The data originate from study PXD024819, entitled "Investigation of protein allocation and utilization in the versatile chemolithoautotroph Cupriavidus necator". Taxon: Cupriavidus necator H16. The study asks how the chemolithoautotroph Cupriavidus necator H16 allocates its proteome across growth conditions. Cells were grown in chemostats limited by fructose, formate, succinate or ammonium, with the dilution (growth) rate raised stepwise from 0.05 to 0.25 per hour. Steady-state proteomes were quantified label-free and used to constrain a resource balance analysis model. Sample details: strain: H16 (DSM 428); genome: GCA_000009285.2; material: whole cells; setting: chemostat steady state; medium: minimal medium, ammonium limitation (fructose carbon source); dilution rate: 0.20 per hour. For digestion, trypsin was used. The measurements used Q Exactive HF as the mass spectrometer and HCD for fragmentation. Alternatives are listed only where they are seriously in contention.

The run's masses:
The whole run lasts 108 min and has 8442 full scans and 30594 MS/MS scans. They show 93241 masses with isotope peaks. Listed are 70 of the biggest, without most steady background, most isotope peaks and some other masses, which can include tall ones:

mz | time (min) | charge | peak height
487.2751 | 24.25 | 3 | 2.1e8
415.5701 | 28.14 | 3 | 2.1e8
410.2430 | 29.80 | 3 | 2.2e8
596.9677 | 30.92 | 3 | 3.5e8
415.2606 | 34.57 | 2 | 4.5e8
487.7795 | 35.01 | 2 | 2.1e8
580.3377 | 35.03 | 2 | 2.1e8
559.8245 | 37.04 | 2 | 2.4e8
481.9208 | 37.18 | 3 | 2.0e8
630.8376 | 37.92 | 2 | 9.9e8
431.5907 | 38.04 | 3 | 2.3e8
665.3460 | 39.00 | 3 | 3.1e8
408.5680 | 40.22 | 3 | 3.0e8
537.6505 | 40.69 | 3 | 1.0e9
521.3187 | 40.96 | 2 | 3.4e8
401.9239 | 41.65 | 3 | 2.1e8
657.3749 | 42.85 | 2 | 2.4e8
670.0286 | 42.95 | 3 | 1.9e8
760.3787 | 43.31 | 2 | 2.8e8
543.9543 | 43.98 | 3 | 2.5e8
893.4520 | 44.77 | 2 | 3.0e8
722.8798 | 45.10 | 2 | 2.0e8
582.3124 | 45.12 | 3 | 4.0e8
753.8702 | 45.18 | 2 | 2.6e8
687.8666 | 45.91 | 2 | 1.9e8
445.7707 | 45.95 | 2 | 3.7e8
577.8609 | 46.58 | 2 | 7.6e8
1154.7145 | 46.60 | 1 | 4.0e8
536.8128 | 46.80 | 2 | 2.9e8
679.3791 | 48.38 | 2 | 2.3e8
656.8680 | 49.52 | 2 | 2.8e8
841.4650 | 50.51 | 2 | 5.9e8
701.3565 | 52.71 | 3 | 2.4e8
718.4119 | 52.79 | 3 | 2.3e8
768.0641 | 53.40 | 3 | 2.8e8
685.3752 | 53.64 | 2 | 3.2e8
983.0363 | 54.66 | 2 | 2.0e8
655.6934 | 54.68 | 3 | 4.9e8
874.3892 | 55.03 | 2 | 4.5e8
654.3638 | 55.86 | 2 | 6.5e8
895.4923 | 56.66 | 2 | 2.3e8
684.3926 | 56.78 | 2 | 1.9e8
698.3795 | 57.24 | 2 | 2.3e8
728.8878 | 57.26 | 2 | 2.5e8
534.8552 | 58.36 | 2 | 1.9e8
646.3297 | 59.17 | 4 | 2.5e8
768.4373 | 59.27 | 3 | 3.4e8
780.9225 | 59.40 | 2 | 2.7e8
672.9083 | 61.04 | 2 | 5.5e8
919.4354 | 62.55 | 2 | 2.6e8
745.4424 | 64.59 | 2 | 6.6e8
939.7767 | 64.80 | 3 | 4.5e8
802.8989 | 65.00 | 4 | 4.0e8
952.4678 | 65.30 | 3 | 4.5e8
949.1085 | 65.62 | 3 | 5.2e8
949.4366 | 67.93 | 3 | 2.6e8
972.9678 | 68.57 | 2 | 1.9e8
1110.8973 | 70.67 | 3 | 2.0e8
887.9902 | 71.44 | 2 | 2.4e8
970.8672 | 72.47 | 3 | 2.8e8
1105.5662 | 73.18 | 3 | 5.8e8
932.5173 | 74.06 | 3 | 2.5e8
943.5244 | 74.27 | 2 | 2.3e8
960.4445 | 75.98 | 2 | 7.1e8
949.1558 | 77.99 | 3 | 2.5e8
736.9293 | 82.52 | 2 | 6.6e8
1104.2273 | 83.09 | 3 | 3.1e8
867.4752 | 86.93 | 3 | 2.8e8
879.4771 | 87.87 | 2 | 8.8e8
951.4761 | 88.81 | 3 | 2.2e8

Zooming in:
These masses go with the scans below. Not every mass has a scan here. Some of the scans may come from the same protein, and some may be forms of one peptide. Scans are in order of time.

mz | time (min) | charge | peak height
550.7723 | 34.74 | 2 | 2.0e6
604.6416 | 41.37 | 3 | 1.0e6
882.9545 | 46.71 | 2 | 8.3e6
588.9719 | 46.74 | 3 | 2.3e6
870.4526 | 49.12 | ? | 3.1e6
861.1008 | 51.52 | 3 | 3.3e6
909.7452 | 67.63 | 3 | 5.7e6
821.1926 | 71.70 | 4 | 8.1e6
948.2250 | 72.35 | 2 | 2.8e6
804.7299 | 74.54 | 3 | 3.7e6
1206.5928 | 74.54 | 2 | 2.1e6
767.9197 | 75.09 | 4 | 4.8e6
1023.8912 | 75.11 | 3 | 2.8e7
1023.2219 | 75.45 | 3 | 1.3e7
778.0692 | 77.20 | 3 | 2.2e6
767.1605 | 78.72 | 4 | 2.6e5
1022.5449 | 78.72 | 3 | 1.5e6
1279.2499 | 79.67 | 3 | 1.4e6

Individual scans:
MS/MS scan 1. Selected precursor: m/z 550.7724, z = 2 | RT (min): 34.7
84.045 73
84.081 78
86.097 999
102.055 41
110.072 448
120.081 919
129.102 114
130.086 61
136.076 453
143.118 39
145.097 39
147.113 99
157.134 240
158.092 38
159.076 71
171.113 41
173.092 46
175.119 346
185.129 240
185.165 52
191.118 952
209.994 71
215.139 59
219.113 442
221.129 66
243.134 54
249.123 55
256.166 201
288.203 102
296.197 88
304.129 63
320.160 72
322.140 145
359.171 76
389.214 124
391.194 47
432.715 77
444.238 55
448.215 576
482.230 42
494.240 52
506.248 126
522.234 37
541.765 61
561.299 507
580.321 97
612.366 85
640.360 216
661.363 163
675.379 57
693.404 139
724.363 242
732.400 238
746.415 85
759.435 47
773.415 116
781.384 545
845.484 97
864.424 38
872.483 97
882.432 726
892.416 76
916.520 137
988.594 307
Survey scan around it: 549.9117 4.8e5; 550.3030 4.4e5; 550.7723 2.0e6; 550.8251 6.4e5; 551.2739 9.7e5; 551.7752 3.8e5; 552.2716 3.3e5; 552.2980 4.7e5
Putative IDs:
1. AFTGYLGTDR - secure
Assignments: 86.097 [L/I immonium], 191.118 [a2], 120.081 [F immonium], 882.432 [y8], 448.215 [y4], 781.384 [y7], 561.299 [y5], 136.076 [Y immonium], 219.113 [b2], 175.119 [y1], 724.363 [y6], 322.140 [internal TGY], 506.248 [y9-H2O 2+], 432.715 [y8-H2O 2+], 359.171 [b4-H2O], 320.160 [b3], 159.076 [internal TG], 221.129 [internal FT-CO], 304.129 [internal TGY-H2O], 541.765 [precursor-H2O 2+], 249.123 [internal FT], 391.194 [y3], 171.113 [internal LG], 143.118 [internal LG-CO], 158.092 [y1-NH3], 864.424 [y8-H2O], 522.234 [b5-H2O]

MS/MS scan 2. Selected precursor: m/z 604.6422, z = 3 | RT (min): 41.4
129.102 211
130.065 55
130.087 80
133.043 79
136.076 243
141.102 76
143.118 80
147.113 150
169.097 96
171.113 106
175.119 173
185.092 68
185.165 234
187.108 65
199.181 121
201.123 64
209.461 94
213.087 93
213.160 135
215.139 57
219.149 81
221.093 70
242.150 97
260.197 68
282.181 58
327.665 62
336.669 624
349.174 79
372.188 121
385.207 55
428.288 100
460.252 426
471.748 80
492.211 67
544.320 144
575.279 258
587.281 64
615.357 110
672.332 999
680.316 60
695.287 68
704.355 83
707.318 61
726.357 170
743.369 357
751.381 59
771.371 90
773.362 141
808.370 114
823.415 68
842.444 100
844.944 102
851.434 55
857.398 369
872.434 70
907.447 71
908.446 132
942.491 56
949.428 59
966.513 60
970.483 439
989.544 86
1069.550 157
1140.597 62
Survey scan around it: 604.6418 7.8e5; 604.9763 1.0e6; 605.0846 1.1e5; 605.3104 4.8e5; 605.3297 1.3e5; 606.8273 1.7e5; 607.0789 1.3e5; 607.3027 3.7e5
Putative IDs:
1. FAAEHGLMLVAPDTSPR - secure
Assignments: 672.332 [y6], 336.669 [y6 2+], 970.483 [b9], 460.252 [y4], 857.398 [b8], 743.369 [y7], 575.279 [y5], 185.165 [internal LV-CO], 175.119 [y1], 726.357 [b7], 1069.550 [b10], 213.160 [internal LV], 372.188 [y7 2+], 842.444 [y8], 169.097 [internal AP], 213.087 [internal PD], 141.102 [internal AP-CO], 185.092 [internal SP], 327.665 [y6-H2O 2+], 1140.597 [b11], 942.491 [a9]
Probably mixed in: IGAHDWQVIVGTGHSPEHAC(+57.02)LYC(+57.02)PALK (5+), giving 147.113 [y1], 171.113 [b2], 242.150 [b3], 260.197 [y2], 428.288 [y4], 680.316 [b6], 751.381 [y6], 808.370 [b7], 907.447 [b8]

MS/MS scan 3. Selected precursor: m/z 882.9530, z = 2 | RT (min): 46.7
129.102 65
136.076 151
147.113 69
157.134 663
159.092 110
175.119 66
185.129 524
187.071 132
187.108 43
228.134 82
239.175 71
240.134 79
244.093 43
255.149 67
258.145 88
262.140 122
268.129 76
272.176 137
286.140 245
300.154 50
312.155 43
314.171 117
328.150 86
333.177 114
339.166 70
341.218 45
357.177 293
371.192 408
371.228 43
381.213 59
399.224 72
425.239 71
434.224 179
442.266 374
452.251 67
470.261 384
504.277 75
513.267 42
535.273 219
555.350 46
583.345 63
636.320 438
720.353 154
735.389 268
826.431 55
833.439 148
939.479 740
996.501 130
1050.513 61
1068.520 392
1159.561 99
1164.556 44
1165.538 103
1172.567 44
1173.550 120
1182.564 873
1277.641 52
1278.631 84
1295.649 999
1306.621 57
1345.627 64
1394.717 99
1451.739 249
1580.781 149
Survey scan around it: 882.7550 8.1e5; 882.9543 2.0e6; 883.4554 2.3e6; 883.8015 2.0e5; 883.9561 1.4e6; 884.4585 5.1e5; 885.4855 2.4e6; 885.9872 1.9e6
Putative IDs:
1. AIEGVLNEGFVTTTADK - secure
Assignments: 1295.649 [y12], 1182.564 [y11], 939.479 [y9], 157.134 [a2], 185.129 [b2], 636.320 [y6], 371.192 [b4], 1068.520 [y10], 470.261 [b5], 442.266 [a5], 357.177 [internal LNE], 735.389 [y7], 1451.739 [y14], 286.140 [internal EGV], 535.273 [y5], 434.224 [y4], 1580.781 [y15], 187.071 [internal EG], 262.140 [y2], 314.171 [b3], 333.177 [y3], 1165.538 [y11-NH3], 1394.717 [y13], 1278.631 [y12-NH3], 228.134 [internal LN], 268.129 [internal EGV-H2O], 399.224 [internal IEGV], 339.166 [internal LNE-H2O], 147.113 [y1], 452.251 [b5-H2O], 129.102 [y1-H2O], 583.345 [b6], 1050.513 [y10-H2O], 826.431 [b8], 1277.641 [y12-H2O], 300.154 [internal IEG], 555.350 [a6], 1164.556 [y11-H2O], 244.093 [internal NE]

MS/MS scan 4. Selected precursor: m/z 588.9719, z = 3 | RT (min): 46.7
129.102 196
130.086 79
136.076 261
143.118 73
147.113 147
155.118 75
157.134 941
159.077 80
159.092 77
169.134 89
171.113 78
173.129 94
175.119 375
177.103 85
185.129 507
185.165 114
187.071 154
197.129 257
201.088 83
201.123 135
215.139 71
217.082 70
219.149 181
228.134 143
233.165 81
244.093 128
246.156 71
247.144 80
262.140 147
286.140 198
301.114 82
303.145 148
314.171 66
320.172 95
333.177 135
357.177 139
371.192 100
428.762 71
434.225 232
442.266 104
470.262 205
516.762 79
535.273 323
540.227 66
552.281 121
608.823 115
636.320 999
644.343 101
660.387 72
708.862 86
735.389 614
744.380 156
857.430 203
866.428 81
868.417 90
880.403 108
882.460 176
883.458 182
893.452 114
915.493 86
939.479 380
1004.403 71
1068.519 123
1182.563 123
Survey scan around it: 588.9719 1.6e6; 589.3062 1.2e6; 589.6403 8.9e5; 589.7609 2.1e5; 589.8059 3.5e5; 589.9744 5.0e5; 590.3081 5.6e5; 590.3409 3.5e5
The same neutral mass as scan 3, in a different charge state and at about the same time. The peaks in common include that scan's y3, y4, y5, y6, y7, y9, y10 and y11.
Putative IDs:
1. AIEGVLNEGFVTTTADK - secure
Assignments: 636.320 [y6], 157.134 [a2], 735.389 [y7], 185.129 [b2], 939.479 [y9], 535.273 [y5], 434.225 [y4], 470.262 [b5], 286.140 [internal EGV], 129.102 [y1-H2O], 883.458 [b9], 219.149 [internal FV-CO], 882.460 [y8], 187.071 [internal EG], 147.113 [y1], 262.140 [y2], 228.134 [internal LN], 357.177 [internal LNE], 201.123 [internal VT], 333.177 [y3], 244.093 [internal NE], 1068.519 [y10], 1182.563 [y11], 442.266 [a5], 371.192 [b4], 173.129 [internal VT-CO], 301.114 [internal NEG], 866.428 [b9-NH3], 247.144 [internal FV], 159.077 [internal EG-CO], 130.086 [y1-NH3], 314.171 [b3]

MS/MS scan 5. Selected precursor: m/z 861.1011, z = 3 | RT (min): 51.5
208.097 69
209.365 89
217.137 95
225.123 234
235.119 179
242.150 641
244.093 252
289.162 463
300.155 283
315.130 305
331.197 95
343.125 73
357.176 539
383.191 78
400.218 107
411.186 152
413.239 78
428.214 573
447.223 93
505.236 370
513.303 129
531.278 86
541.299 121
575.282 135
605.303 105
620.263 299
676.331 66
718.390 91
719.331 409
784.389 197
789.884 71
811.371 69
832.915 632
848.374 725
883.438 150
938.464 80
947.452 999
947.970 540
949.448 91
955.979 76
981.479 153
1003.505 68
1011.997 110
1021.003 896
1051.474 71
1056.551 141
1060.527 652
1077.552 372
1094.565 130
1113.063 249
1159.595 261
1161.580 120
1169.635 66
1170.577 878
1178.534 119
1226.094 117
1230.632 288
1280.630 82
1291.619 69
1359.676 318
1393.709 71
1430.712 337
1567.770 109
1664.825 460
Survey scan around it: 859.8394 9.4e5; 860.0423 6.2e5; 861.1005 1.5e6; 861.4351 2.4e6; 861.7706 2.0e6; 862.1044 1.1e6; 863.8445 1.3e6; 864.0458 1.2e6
Putative IDs:
1. IQDALFGATPHAEAVLVEVDTDGGR - secure
Assignments: 1021.003 [y20 2+], 1170.577 [y23 2+], 848.374 [y8], 1060.527 [y10], 242.150 [b2], 832.915 [y16 2+], 428.214 [b4], 357.176 [b3], 289.162 [y3], 1664.825 [y16], 719.331 [y7], 1077.552 [y21 2+], 505.236 [y5], 1430.712 [y14], 1359.676 [y13], 315.130 [internal QDA], 620.263 [y6], 1230.632 [y12], 300.155 [internal DAL], 1159.595 [y11], 244.093 [internal QD], 1113.063 [y22 2+], 225.123 [b2-NH3], 784.389 [y15 2+], 235.119 [internal PH], 411.186 [b4-NH3], 883.438 [y17 2+], 513.303 [a5], 541.299 [b5], 1161.580 [y23-H2O 2+], 1226.094 [y24-NH3 2+], 1011.997 [y20-H2O 2+], 1567.770 [y15], 400.218 [a4], 605.303 [internal PHAEAV], 447.223 [internal DALF], 938.464 [y19-H2O 2+], 413.239 [internal EAVL], 676.331 [b13 2+]

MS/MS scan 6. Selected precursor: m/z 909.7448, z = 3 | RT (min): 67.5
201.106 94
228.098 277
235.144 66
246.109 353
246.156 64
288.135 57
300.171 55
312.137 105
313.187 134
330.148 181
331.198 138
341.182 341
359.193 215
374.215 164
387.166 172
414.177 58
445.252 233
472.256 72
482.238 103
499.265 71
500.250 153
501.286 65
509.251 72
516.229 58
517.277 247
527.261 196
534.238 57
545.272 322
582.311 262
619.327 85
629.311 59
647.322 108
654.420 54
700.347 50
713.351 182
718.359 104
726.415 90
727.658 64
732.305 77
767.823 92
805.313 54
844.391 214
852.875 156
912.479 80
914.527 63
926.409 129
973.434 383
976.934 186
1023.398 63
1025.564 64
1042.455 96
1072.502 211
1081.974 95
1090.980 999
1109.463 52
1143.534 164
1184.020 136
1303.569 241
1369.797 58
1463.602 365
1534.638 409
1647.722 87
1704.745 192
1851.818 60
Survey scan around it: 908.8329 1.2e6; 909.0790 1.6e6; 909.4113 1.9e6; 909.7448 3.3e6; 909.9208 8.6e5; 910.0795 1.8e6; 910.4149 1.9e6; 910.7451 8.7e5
Putative IDs:
1. TGSLWPMTFGLAC(+57.02)C(+57.02)AVEMMHAGAAR as its M+2 isotope - secure
Assignments: 1090.980 [y20 2+], 1534.638 [y14], 973.434 [y9], 1463.602 [y13], 246.109 [b3], 341.182 [b4-H2O], 545.272 [b5], 228.098 [b3-H2O], 582.311 [y6], 517.277 [a5], 1303.569 [y12], 445.252 [y5], 359.193 [b4], 844.391 [y8], 1072.502 [y10], 527.261 [b5-H2O], 1704.745 [y16], 976.934 [y18 2+], 713.351 [y7], 330.148 [internal PMT], 374.215 [y4], 1143.534 [y11], 852.875 [y16 2+], 331.198 [a4], 1184.020 [y21 2+], 926.409 [y17 2+], 647.322 [internal PMTFGL], 312.137 [internal PMT-H2O], 1042.455 [y19 2+], 1081.974 [y20-H2O 2+], 767.823 [y14 2+], 1647.722 [y15], 732.305 [y13 2+], 246.156 [y2], 1851.818 [y17], 516.229 [internal WPMT], 534.238 [internal PMTFG], 300.171 [internal LW]

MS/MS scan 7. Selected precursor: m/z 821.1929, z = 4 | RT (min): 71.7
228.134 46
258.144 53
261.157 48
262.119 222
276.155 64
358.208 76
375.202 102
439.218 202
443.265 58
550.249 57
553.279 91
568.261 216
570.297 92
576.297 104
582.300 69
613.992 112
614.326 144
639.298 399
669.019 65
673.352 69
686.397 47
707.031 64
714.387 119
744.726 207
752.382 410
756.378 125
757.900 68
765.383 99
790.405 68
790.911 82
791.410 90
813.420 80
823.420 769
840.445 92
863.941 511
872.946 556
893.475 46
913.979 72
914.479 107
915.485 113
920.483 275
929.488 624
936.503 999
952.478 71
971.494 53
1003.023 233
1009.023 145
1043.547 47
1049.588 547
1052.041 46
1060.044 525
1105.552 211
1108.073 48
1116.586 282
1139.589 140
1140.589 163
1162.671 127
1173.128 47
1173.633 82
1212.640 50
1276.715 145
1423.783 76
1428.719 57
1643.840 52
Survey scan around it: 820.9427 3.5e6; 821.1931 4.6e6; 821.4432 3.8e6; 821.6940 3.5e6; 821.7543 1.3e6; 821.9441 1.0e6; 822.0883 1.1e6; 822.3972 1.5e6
Putative IDs:
1. SKPAFTLRPATAADSETLFNLILALAEYEK as its M+1 isotope - secure
Assignments: 936.503 [y8], 823.420 [y7], 929.488 [b18 2+], 872.946 [b17 2+], 1049.588 [y9], 1060.044 [b20 2+], 863.941 [b17-H2O 2+], 752.382 [y6], 639.298 [y5], 1116.586 [b21 2+], 920.483 [b18-H2O 2+], 1003.023 [b19 2+], 262.119 [internal FN], 568.261 [y4], 744.726 [b21 3+], 439.218 [y3], 1276.715 [y11], 614.326 [b6-H2O], 1162.671 [y10], 714.387 [b14 2+], 375.202 [internal LFN], 1173.633 [b22 2+ M+1], 813.420 [b16-H2O 2+], 1423.783 [y12], 582.300 [b17 3+], 757.900 [b15 2+], 669.019 [b19 3+], 276.155 [y2], 707.031 [b20 3+], 550.249 [y4-H2O], 258.144 [y2-H2O], 1643.840 [b16], 1108.073 [b21-NH3 2+], 1173.128 [b22 2+], 686.397 [internal PAFTLR], 228.134 [internal NL]

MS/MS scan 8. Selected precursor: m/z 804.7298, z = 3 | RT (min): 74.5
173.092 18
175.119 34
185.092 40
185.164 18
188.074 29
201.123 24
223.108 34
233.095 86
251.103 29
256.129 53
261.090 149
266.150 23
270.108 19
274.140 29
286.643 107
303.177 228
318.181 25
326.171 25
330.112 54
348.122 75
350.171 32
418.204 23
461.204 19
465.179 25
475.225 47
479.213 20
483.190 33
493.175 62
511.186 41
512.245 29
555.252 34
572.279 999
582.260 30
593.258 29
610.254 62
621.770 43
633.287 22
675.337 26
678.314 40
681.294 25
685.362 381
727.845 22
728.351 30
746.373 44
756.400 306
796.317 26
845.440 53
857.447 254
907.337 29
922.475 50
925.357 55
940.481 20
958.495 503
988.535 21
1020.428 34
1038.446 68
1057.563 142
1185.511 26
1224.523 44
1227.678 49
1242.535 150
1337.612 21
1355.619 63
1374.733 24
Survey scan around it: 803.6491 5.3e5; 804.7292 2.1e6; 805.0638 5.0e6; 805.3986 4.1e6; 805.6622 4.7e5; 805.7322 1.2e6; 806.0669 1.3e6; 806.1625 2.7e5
Putative IDs:
1. MESYVADELFGLVTTALPGDAGR - secure
Assignments: 572.279 [y6], 958.495 [y10], 685.362 [y7], 756.400 [y8], 857.447 [y9], 303.177 [y3], 1242.535 [b11], 261.090 [b2], 1057.563 [y11], 286.643 [y6 2+], 233.095 [a2], 348.122 [b3], 1038.446 [b9], 1355.619 [b12], 493.175 [b4-H2O], 610.254 [b5], 925.357 [b8], 330.112 [b3-H2O], 256.129 [internal TTA-H2O], 1227.678 [y13], 475.225 [y5], 1224.523 [b11-H2O], 511.186 [b4], 223.108 [internal SY-CO], 1020.428 [b9-H2O], 555.252 [y6-NH3], 175.119 [y1], 483.190 [a4], 350.171 [internal SYV], 582.260 [a5], 251.103 [internal SY], 274.140 [internal TTA], 1185.511 [b10], 796.317 [b7], 681.294 [b6], 318.181 [internal LFG], 201.123 [internal VT], 1374.733 [y14], 418.204 [y4], 1337.612 [b12-H2O], 479.213 [internal ESYV], 940.481 [y10-H2O], 270.108 [internal PGD], 173.092 [internal TA]

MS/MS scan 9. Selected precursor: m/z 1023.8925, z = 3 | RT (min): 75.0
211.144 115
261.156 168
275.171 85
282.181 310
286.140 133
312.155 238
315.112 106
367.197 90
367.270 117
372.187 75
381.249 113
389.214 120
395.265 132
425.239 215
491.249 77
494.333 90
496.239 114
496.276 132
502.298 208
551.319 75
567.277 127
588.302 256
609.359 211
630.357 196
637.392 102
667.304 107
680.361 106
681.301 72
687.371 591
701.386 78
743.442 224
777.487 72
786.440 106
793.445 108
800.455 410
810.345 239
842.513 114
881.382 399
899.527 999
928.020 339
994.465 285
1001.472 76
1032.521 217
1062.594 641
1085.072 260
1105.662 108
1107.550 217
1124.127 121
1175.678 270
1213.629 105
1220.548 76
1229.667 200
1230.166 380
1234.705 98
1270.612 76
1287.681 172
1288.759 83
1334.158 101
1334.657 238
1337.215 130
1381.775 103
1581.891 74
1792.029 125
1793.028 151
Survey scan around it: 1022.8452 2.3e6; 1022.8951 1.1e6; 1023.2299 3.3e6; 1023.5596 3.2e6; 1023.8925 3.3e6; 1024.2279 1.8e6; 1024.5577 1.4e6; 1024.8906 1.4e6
Putative IDs:
1. IVPVDIYVPGC(+57.02)PPTAEALIYGVIQLQNK as its M+2 isotope - probable
Assignments: 899.527 [b8], 1062.594 [y9], 687.371 [internal PVDIYV], 800.455 [b7], 928.020 [y17 2+], 1175.678 [y10], 1085.072 [y20 2+], 588.302 [internal PVDIY], 312.155 [internal PVD], 743.442 [y6], 425.239 [internal PVDI], 502.298 [y4], 630.357 [y5], 261.156 [y2], 567.277 [internal PPTAEA], 389.214 [y3], 496.239 [internal PPTAE], 842.513 [y7], 315.112 [internal PGC(+57.02)], 1213.629 [b11], 637.392 [b6], 367.197 [internal PPTA], 1288.759 [y11], 491.249 [internal VDIY], 372.187 [y3-NH3]

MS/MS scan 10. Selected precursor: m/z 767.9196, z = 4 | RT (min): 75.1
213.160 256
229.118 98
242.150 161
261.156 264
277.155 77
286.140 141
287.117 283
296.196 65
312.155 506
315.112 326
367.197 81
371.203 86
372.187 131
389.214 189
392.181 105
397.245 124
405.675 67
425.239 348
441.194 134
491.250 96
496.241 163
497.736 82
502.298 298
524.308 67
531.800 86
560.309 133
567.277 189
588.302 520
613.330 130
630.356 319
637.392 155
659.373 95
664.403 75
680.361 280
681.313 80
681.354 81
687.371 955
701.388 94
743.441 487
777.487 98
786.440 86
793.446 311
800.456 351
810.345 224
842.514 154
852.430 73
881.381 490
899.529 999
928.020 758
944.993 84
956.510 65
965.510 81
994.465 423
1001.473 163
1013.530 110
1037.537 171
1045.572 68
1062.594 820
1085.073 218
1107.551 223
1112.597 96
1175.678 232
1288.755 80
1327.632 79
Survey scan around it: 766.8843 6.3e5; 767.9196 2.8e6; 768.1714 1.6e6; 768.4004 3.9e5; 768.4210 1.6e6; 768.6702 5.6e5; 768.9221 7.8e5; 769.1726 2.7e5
Putative IDs:
1. IVPVDIYVPGC(+57.02)PPTAEALIYGVIQLQNK as its M+1 isotope - secure
Assignments: 899.529 [b8], 687.371 [internal PVDIYV], 1062.594 [y9], 928.020 [y17 2+], 588.302 [internal PVDIY], 312.155 [internal PVD], 743.441 [y6], 800.456 [b7], 425.239 [internal PVDI], 315.112 [internal PGC(+57.02)], 630.356 [y5], 502.298 [y4], 261.156 [y2], 213.160 [b2], 1175.678 [y10], 1085.073 [y20 2+], 389.214 [y3], 567.277 [internal PPTAEA], 496.241 [internal PPTAE], 242.150 [internal IQ], 637.392 [b6], 842.514 [y7], 372.187 [y3-NH3], 613.330 [y5-NH3], 392.181 [internal DIY], 229.118 [internal DI], 491.250 [internal VDIY], 531.800 [y9 2+], 371.203 [y3-H2O], 367.197 [internal PPTA], 1288.755 [y11], 277.155 [internal IY], 1045.572 [y9-NH3], 524.308 [b5], 296.196 [internal VPV]

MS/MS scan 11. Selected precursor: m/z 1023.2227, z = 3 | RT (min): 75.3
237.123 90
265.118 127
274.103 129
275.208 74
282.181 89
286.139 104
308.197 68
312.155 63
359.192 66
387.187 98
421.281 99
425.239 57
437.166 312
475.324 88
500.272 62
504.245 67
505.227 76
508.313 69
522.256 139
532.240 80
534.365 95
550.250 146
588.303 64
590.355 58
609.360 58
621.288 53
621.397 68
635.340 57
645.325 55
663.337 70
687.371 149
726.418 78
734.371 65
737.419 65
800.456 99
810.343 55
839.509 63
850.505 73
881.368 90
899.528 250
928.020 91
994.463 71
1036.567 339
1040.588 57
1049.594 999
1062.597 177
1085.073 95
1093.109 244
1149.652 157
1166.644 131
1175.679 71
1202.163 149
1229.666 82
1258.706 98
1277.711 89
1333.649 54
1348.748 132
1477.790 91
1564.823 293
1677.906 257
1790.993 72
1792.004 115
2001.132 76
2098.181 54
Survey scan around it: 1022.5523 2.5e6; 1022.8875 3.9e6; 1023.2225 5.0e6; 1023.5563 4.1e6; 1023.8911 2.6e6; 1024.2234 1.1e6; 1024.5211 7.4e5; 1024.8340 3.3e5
Putative IDs:
1. IVPVDIYVPGC(+57.02)PPTAEALIYGVIQLQNK - uncertain
Assignments: 899.528 [b8], 1062.597 [y9], 800.456 [b7], 1085.073 [y20 2+], 928.020 [y17 2+], 1477.790 [y27 2+], 726.418 [y6-NH3], 1175.679 [y10]

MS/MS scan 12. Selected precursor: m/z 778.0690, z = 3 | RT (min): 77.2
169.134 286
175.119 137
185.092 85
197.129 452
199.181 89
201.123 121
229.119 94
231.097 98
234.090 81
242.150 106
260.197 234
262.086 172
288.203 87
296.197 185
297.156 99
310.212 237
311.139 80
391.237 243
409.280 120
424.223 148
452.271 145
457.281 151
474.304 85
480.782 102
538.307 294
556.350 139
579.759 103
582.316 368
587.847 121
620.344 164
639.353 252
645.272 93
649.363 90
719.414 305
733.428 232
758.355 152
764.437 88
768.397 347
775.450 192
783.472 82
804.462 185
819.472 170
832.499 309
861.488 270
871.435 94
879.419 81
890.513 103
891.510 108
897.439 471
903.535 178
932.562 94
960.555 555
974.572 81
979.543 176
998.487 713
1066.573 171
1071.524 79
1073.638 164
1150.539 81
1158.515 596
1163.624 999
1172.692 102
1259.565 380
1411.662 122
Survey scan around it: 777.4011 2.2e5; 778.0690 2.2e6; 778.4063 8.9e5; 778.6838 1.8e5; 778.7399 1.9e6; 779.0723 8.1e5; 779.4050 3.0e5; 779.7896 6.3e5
Putative IDs:
1. VPVLFYLAGLTC(+57.02)TEETFMIK - secure
Assignments: 998.487 [y8], 1158.515 [y9], 960.555 [b9], 897.439 [y7], 197.129 [b2], 1259.565 [y10], 768.397 [y6], 832.499 [b7], 719.414 [b6], 538.307 [y4], 169.134 [a2], 639.353 [y5], 391.237 [y3], 310.212 [internal PVL], 260.197 [y2], 733.428 [internal PVLFYL], 296.197 [b3], 903.535 [b8], 262.086 [internal TC(+57.02)], 620.344 [internal PVLFY], 1073.638 [b10], 457.281 [internal PVLF], 424.223 [internal LFY], 556.350 [b5], 1411.662 [y12-H2O], 409.280 [b4], 242.150 [internal LAG], 579.759 [y9 2+], 231.097 [internal TE], 932.562 [a9], 234.090 [internal TC(+57.02)-CO], 311.139 [internal FY]

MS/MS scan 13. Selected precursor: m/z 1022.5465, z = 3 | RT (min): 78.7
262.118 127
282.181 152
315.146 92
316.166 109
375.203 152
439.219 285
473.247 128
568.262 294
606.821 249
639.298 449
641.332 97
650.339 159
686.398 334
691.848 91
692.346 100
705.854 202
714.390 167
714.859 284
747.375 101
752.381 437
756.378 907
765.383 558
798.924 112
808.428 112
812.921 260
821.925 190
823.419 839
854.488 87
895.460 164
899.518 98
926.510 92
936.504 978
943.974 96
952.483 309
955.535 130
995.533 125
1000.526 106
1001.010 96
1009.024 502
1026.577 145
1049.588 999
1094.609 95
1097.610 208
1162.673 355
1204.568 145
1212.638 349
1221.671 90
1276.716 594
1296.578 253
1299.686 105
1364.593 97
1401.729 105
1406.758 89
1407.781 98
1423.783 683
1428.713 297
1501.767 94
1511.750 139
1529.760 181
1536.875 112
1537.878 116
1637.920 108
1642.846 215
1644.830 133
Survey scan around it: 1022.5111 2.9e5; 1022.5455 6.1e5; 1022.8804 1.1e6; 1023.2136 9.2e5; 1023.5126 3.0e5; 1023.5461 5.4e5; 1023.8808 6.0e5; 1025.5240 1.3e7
Putative IDs:
1. PAFTLRPATAADSETLFNLILALAEYEK - secure
Assignments: 1049.588 [y9], 936.504 [y8], 756.378 [b15-H2O 2+], 823.419 [y7], 1423.783 [y12], 1276.716 [y11], 765.383 [b15 2+], 1009.024 [b19 2+], 639.298 [y5], 752.381 [y6], 1162.673 [y10], 1212.638 [b12], 686.398 [b6], 952.483 [b18 2+], 1428.713 [b14], 568.262 [y4], 439.219 [y3], 714.859 [b14 2+], 812.921 [b16-H2O 2+], 606.821 [b12 2+], 1642.846 [b16], 1097.610 [b11], 705.854 [b14-H2O 2+], 821.925 [b16 2+], 1529.760 [b15], 895.460 [b17 2+], 650.339 [b13 2+], 375.203 [internal LFN], 1026.577 [b10], 1511.750 [b15-H2O], 955.535 [b9], 262.118 [internal FN], 1537.878 [y13 M+1], 1536.875 [y13], 316.166 [b3], 1637.920 [y14], 641.332 [b13-H2O 2+], 943.974 [b18-NH3 2+], 1501.767 [a15], 1406.758 [y12-NH3], 854.488 [b8]

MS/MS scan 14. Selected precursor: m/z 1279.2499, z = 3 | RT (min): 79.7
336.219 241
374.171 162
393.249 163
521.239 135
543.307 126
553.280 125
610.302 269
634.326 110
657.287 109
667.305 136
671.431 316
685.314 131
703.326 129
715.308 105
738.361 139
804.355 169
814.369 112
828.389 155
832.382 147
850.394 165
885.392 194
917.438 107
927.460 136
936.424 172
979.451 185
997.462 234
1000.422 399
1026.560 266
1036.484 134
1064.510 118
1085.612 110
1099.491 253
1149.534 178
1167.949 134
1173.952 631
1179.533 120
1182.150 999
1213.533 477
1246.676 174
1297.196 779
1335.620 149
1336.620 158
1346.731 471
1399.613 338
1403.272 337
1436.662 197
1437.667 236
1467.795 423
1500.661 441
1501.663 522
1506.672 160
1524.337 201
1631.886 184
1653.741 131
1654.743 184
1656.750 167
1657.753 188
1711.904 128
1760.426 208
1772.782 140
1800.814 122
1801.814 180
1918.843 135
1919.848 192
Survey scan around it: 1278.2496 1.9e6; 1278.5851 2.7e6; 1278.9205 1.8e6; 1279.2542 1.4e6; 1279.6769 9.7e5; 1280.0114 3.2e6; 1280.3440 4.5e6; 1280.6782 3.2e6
Putative IDs:
1. GC(+57.02)GRFEWSVLDWNQPSIDFYEAM(+15.99)GADVLPDWR as its M+3 isotope - outside chance
2. MTNSYEPVPDDPGHHAPFSVVEATVASAHAAM(+15.99)RDGR - outside chance
More than one sequence is compatible with the scan.
Assignments under the best match: 1919.848 [b16], 1801.814 [y15 M+1], 804.355 [b13 2+], 1800.814 [y15]

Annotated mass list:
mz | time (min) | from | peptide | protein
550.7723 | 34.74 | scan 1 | AFTGYLGTDR | fghA
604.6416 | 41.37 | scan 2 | FAAEHGLMLVAPDTSPR | fghA
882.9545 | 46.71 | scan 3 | AIEGVLNEGFVTTTADK | nuoB
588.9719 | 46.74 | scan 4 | AIEGVLNEGFVTTTADK | nuoB
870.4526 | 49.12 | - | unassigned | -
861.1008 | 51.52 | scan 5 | IQDALFGATPHAEAVLVEVDTDGGR | GNAT family N-acetyltransferase (Q0K775)
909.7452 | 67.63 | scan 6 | TGSLWPMTFGLAC(+57.02)C(+57.02)AVEMMHAGAAR as its M+2 isotope | nuoB
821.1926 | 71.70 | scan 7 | SKPAFTLRPATAADSETLFNLILALAEYEK as its M+1 isotope | GNAT family N-acetyltransferase (Q0K775)
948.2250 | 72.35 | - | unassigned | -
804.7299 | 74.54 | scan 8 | MESYVADELFGLVTTALPGDAGR | fghA
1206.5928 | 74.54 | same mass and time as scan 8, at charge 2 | MESYVADELFGLVTTALPGDAGR | fghA
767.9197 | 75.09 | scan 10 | IVPVDIYVPGC(+57.02)PPTAEALIYGVIQLQNK as its M+1 isotope | nuoB
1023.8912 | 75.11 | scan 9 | IVPVDIYVPGC(+57.02)PPTAEALIYGVIQLQNK as its M+2 isotope | nuoB
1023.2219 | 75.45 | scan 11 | IVPVDIYVPGC(+57.02)PPTAEALIYGVIQLQNK (uncertain) | nuoB, if the peptide is right
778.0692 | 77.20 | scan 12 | VPVLFYLAGLTC(+57.02)TEETFMIK | fghA
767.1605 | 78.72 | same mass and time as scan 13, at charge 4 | PAFTLRPATAADSETLFNLILALAEYEK | GNAT family N-acetyltransferase (Q0K775)
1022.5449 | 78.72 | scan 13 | PAFTLRPATAADSETLFNLILALAEYEK | GNAT family N-acetyltransferase (Q0K775)
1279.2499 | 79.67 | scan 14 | GC(+57.02)GRFEWSVLDWNQPSIDFYEAM(+15.99)GADVLPDWR as its M+3 isotope (only a guess) | GNAT family N-acetyltransferase (Q0K775), if the peptide is right

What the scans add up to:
- Scans 1, 2, 8 and 12: 4 peptides of S-formylglutathione hydrolase (fghA, Q0K1Y9). These scans cover residues 44-63, 69-85, 119-141 and 186-195 of its 280 residues.
- Scans 3, 4, 6, 9 and 10: 3 peptides of NADH-quinone oxidoreductase subunit B (nuoB, Q0KCS9). These scans cover residues 2-18, 25-49 and 122-149 of its 160 residues. Scan 11 may belong here too.
- Scans 5, 7 and 13: 3 peptides of GNAT family N-acetyltransferase (H16_A3071, Q0K775). These scans cover residues 2-31 and 43-67 of its 166 residues. Scan 14 may belong here too.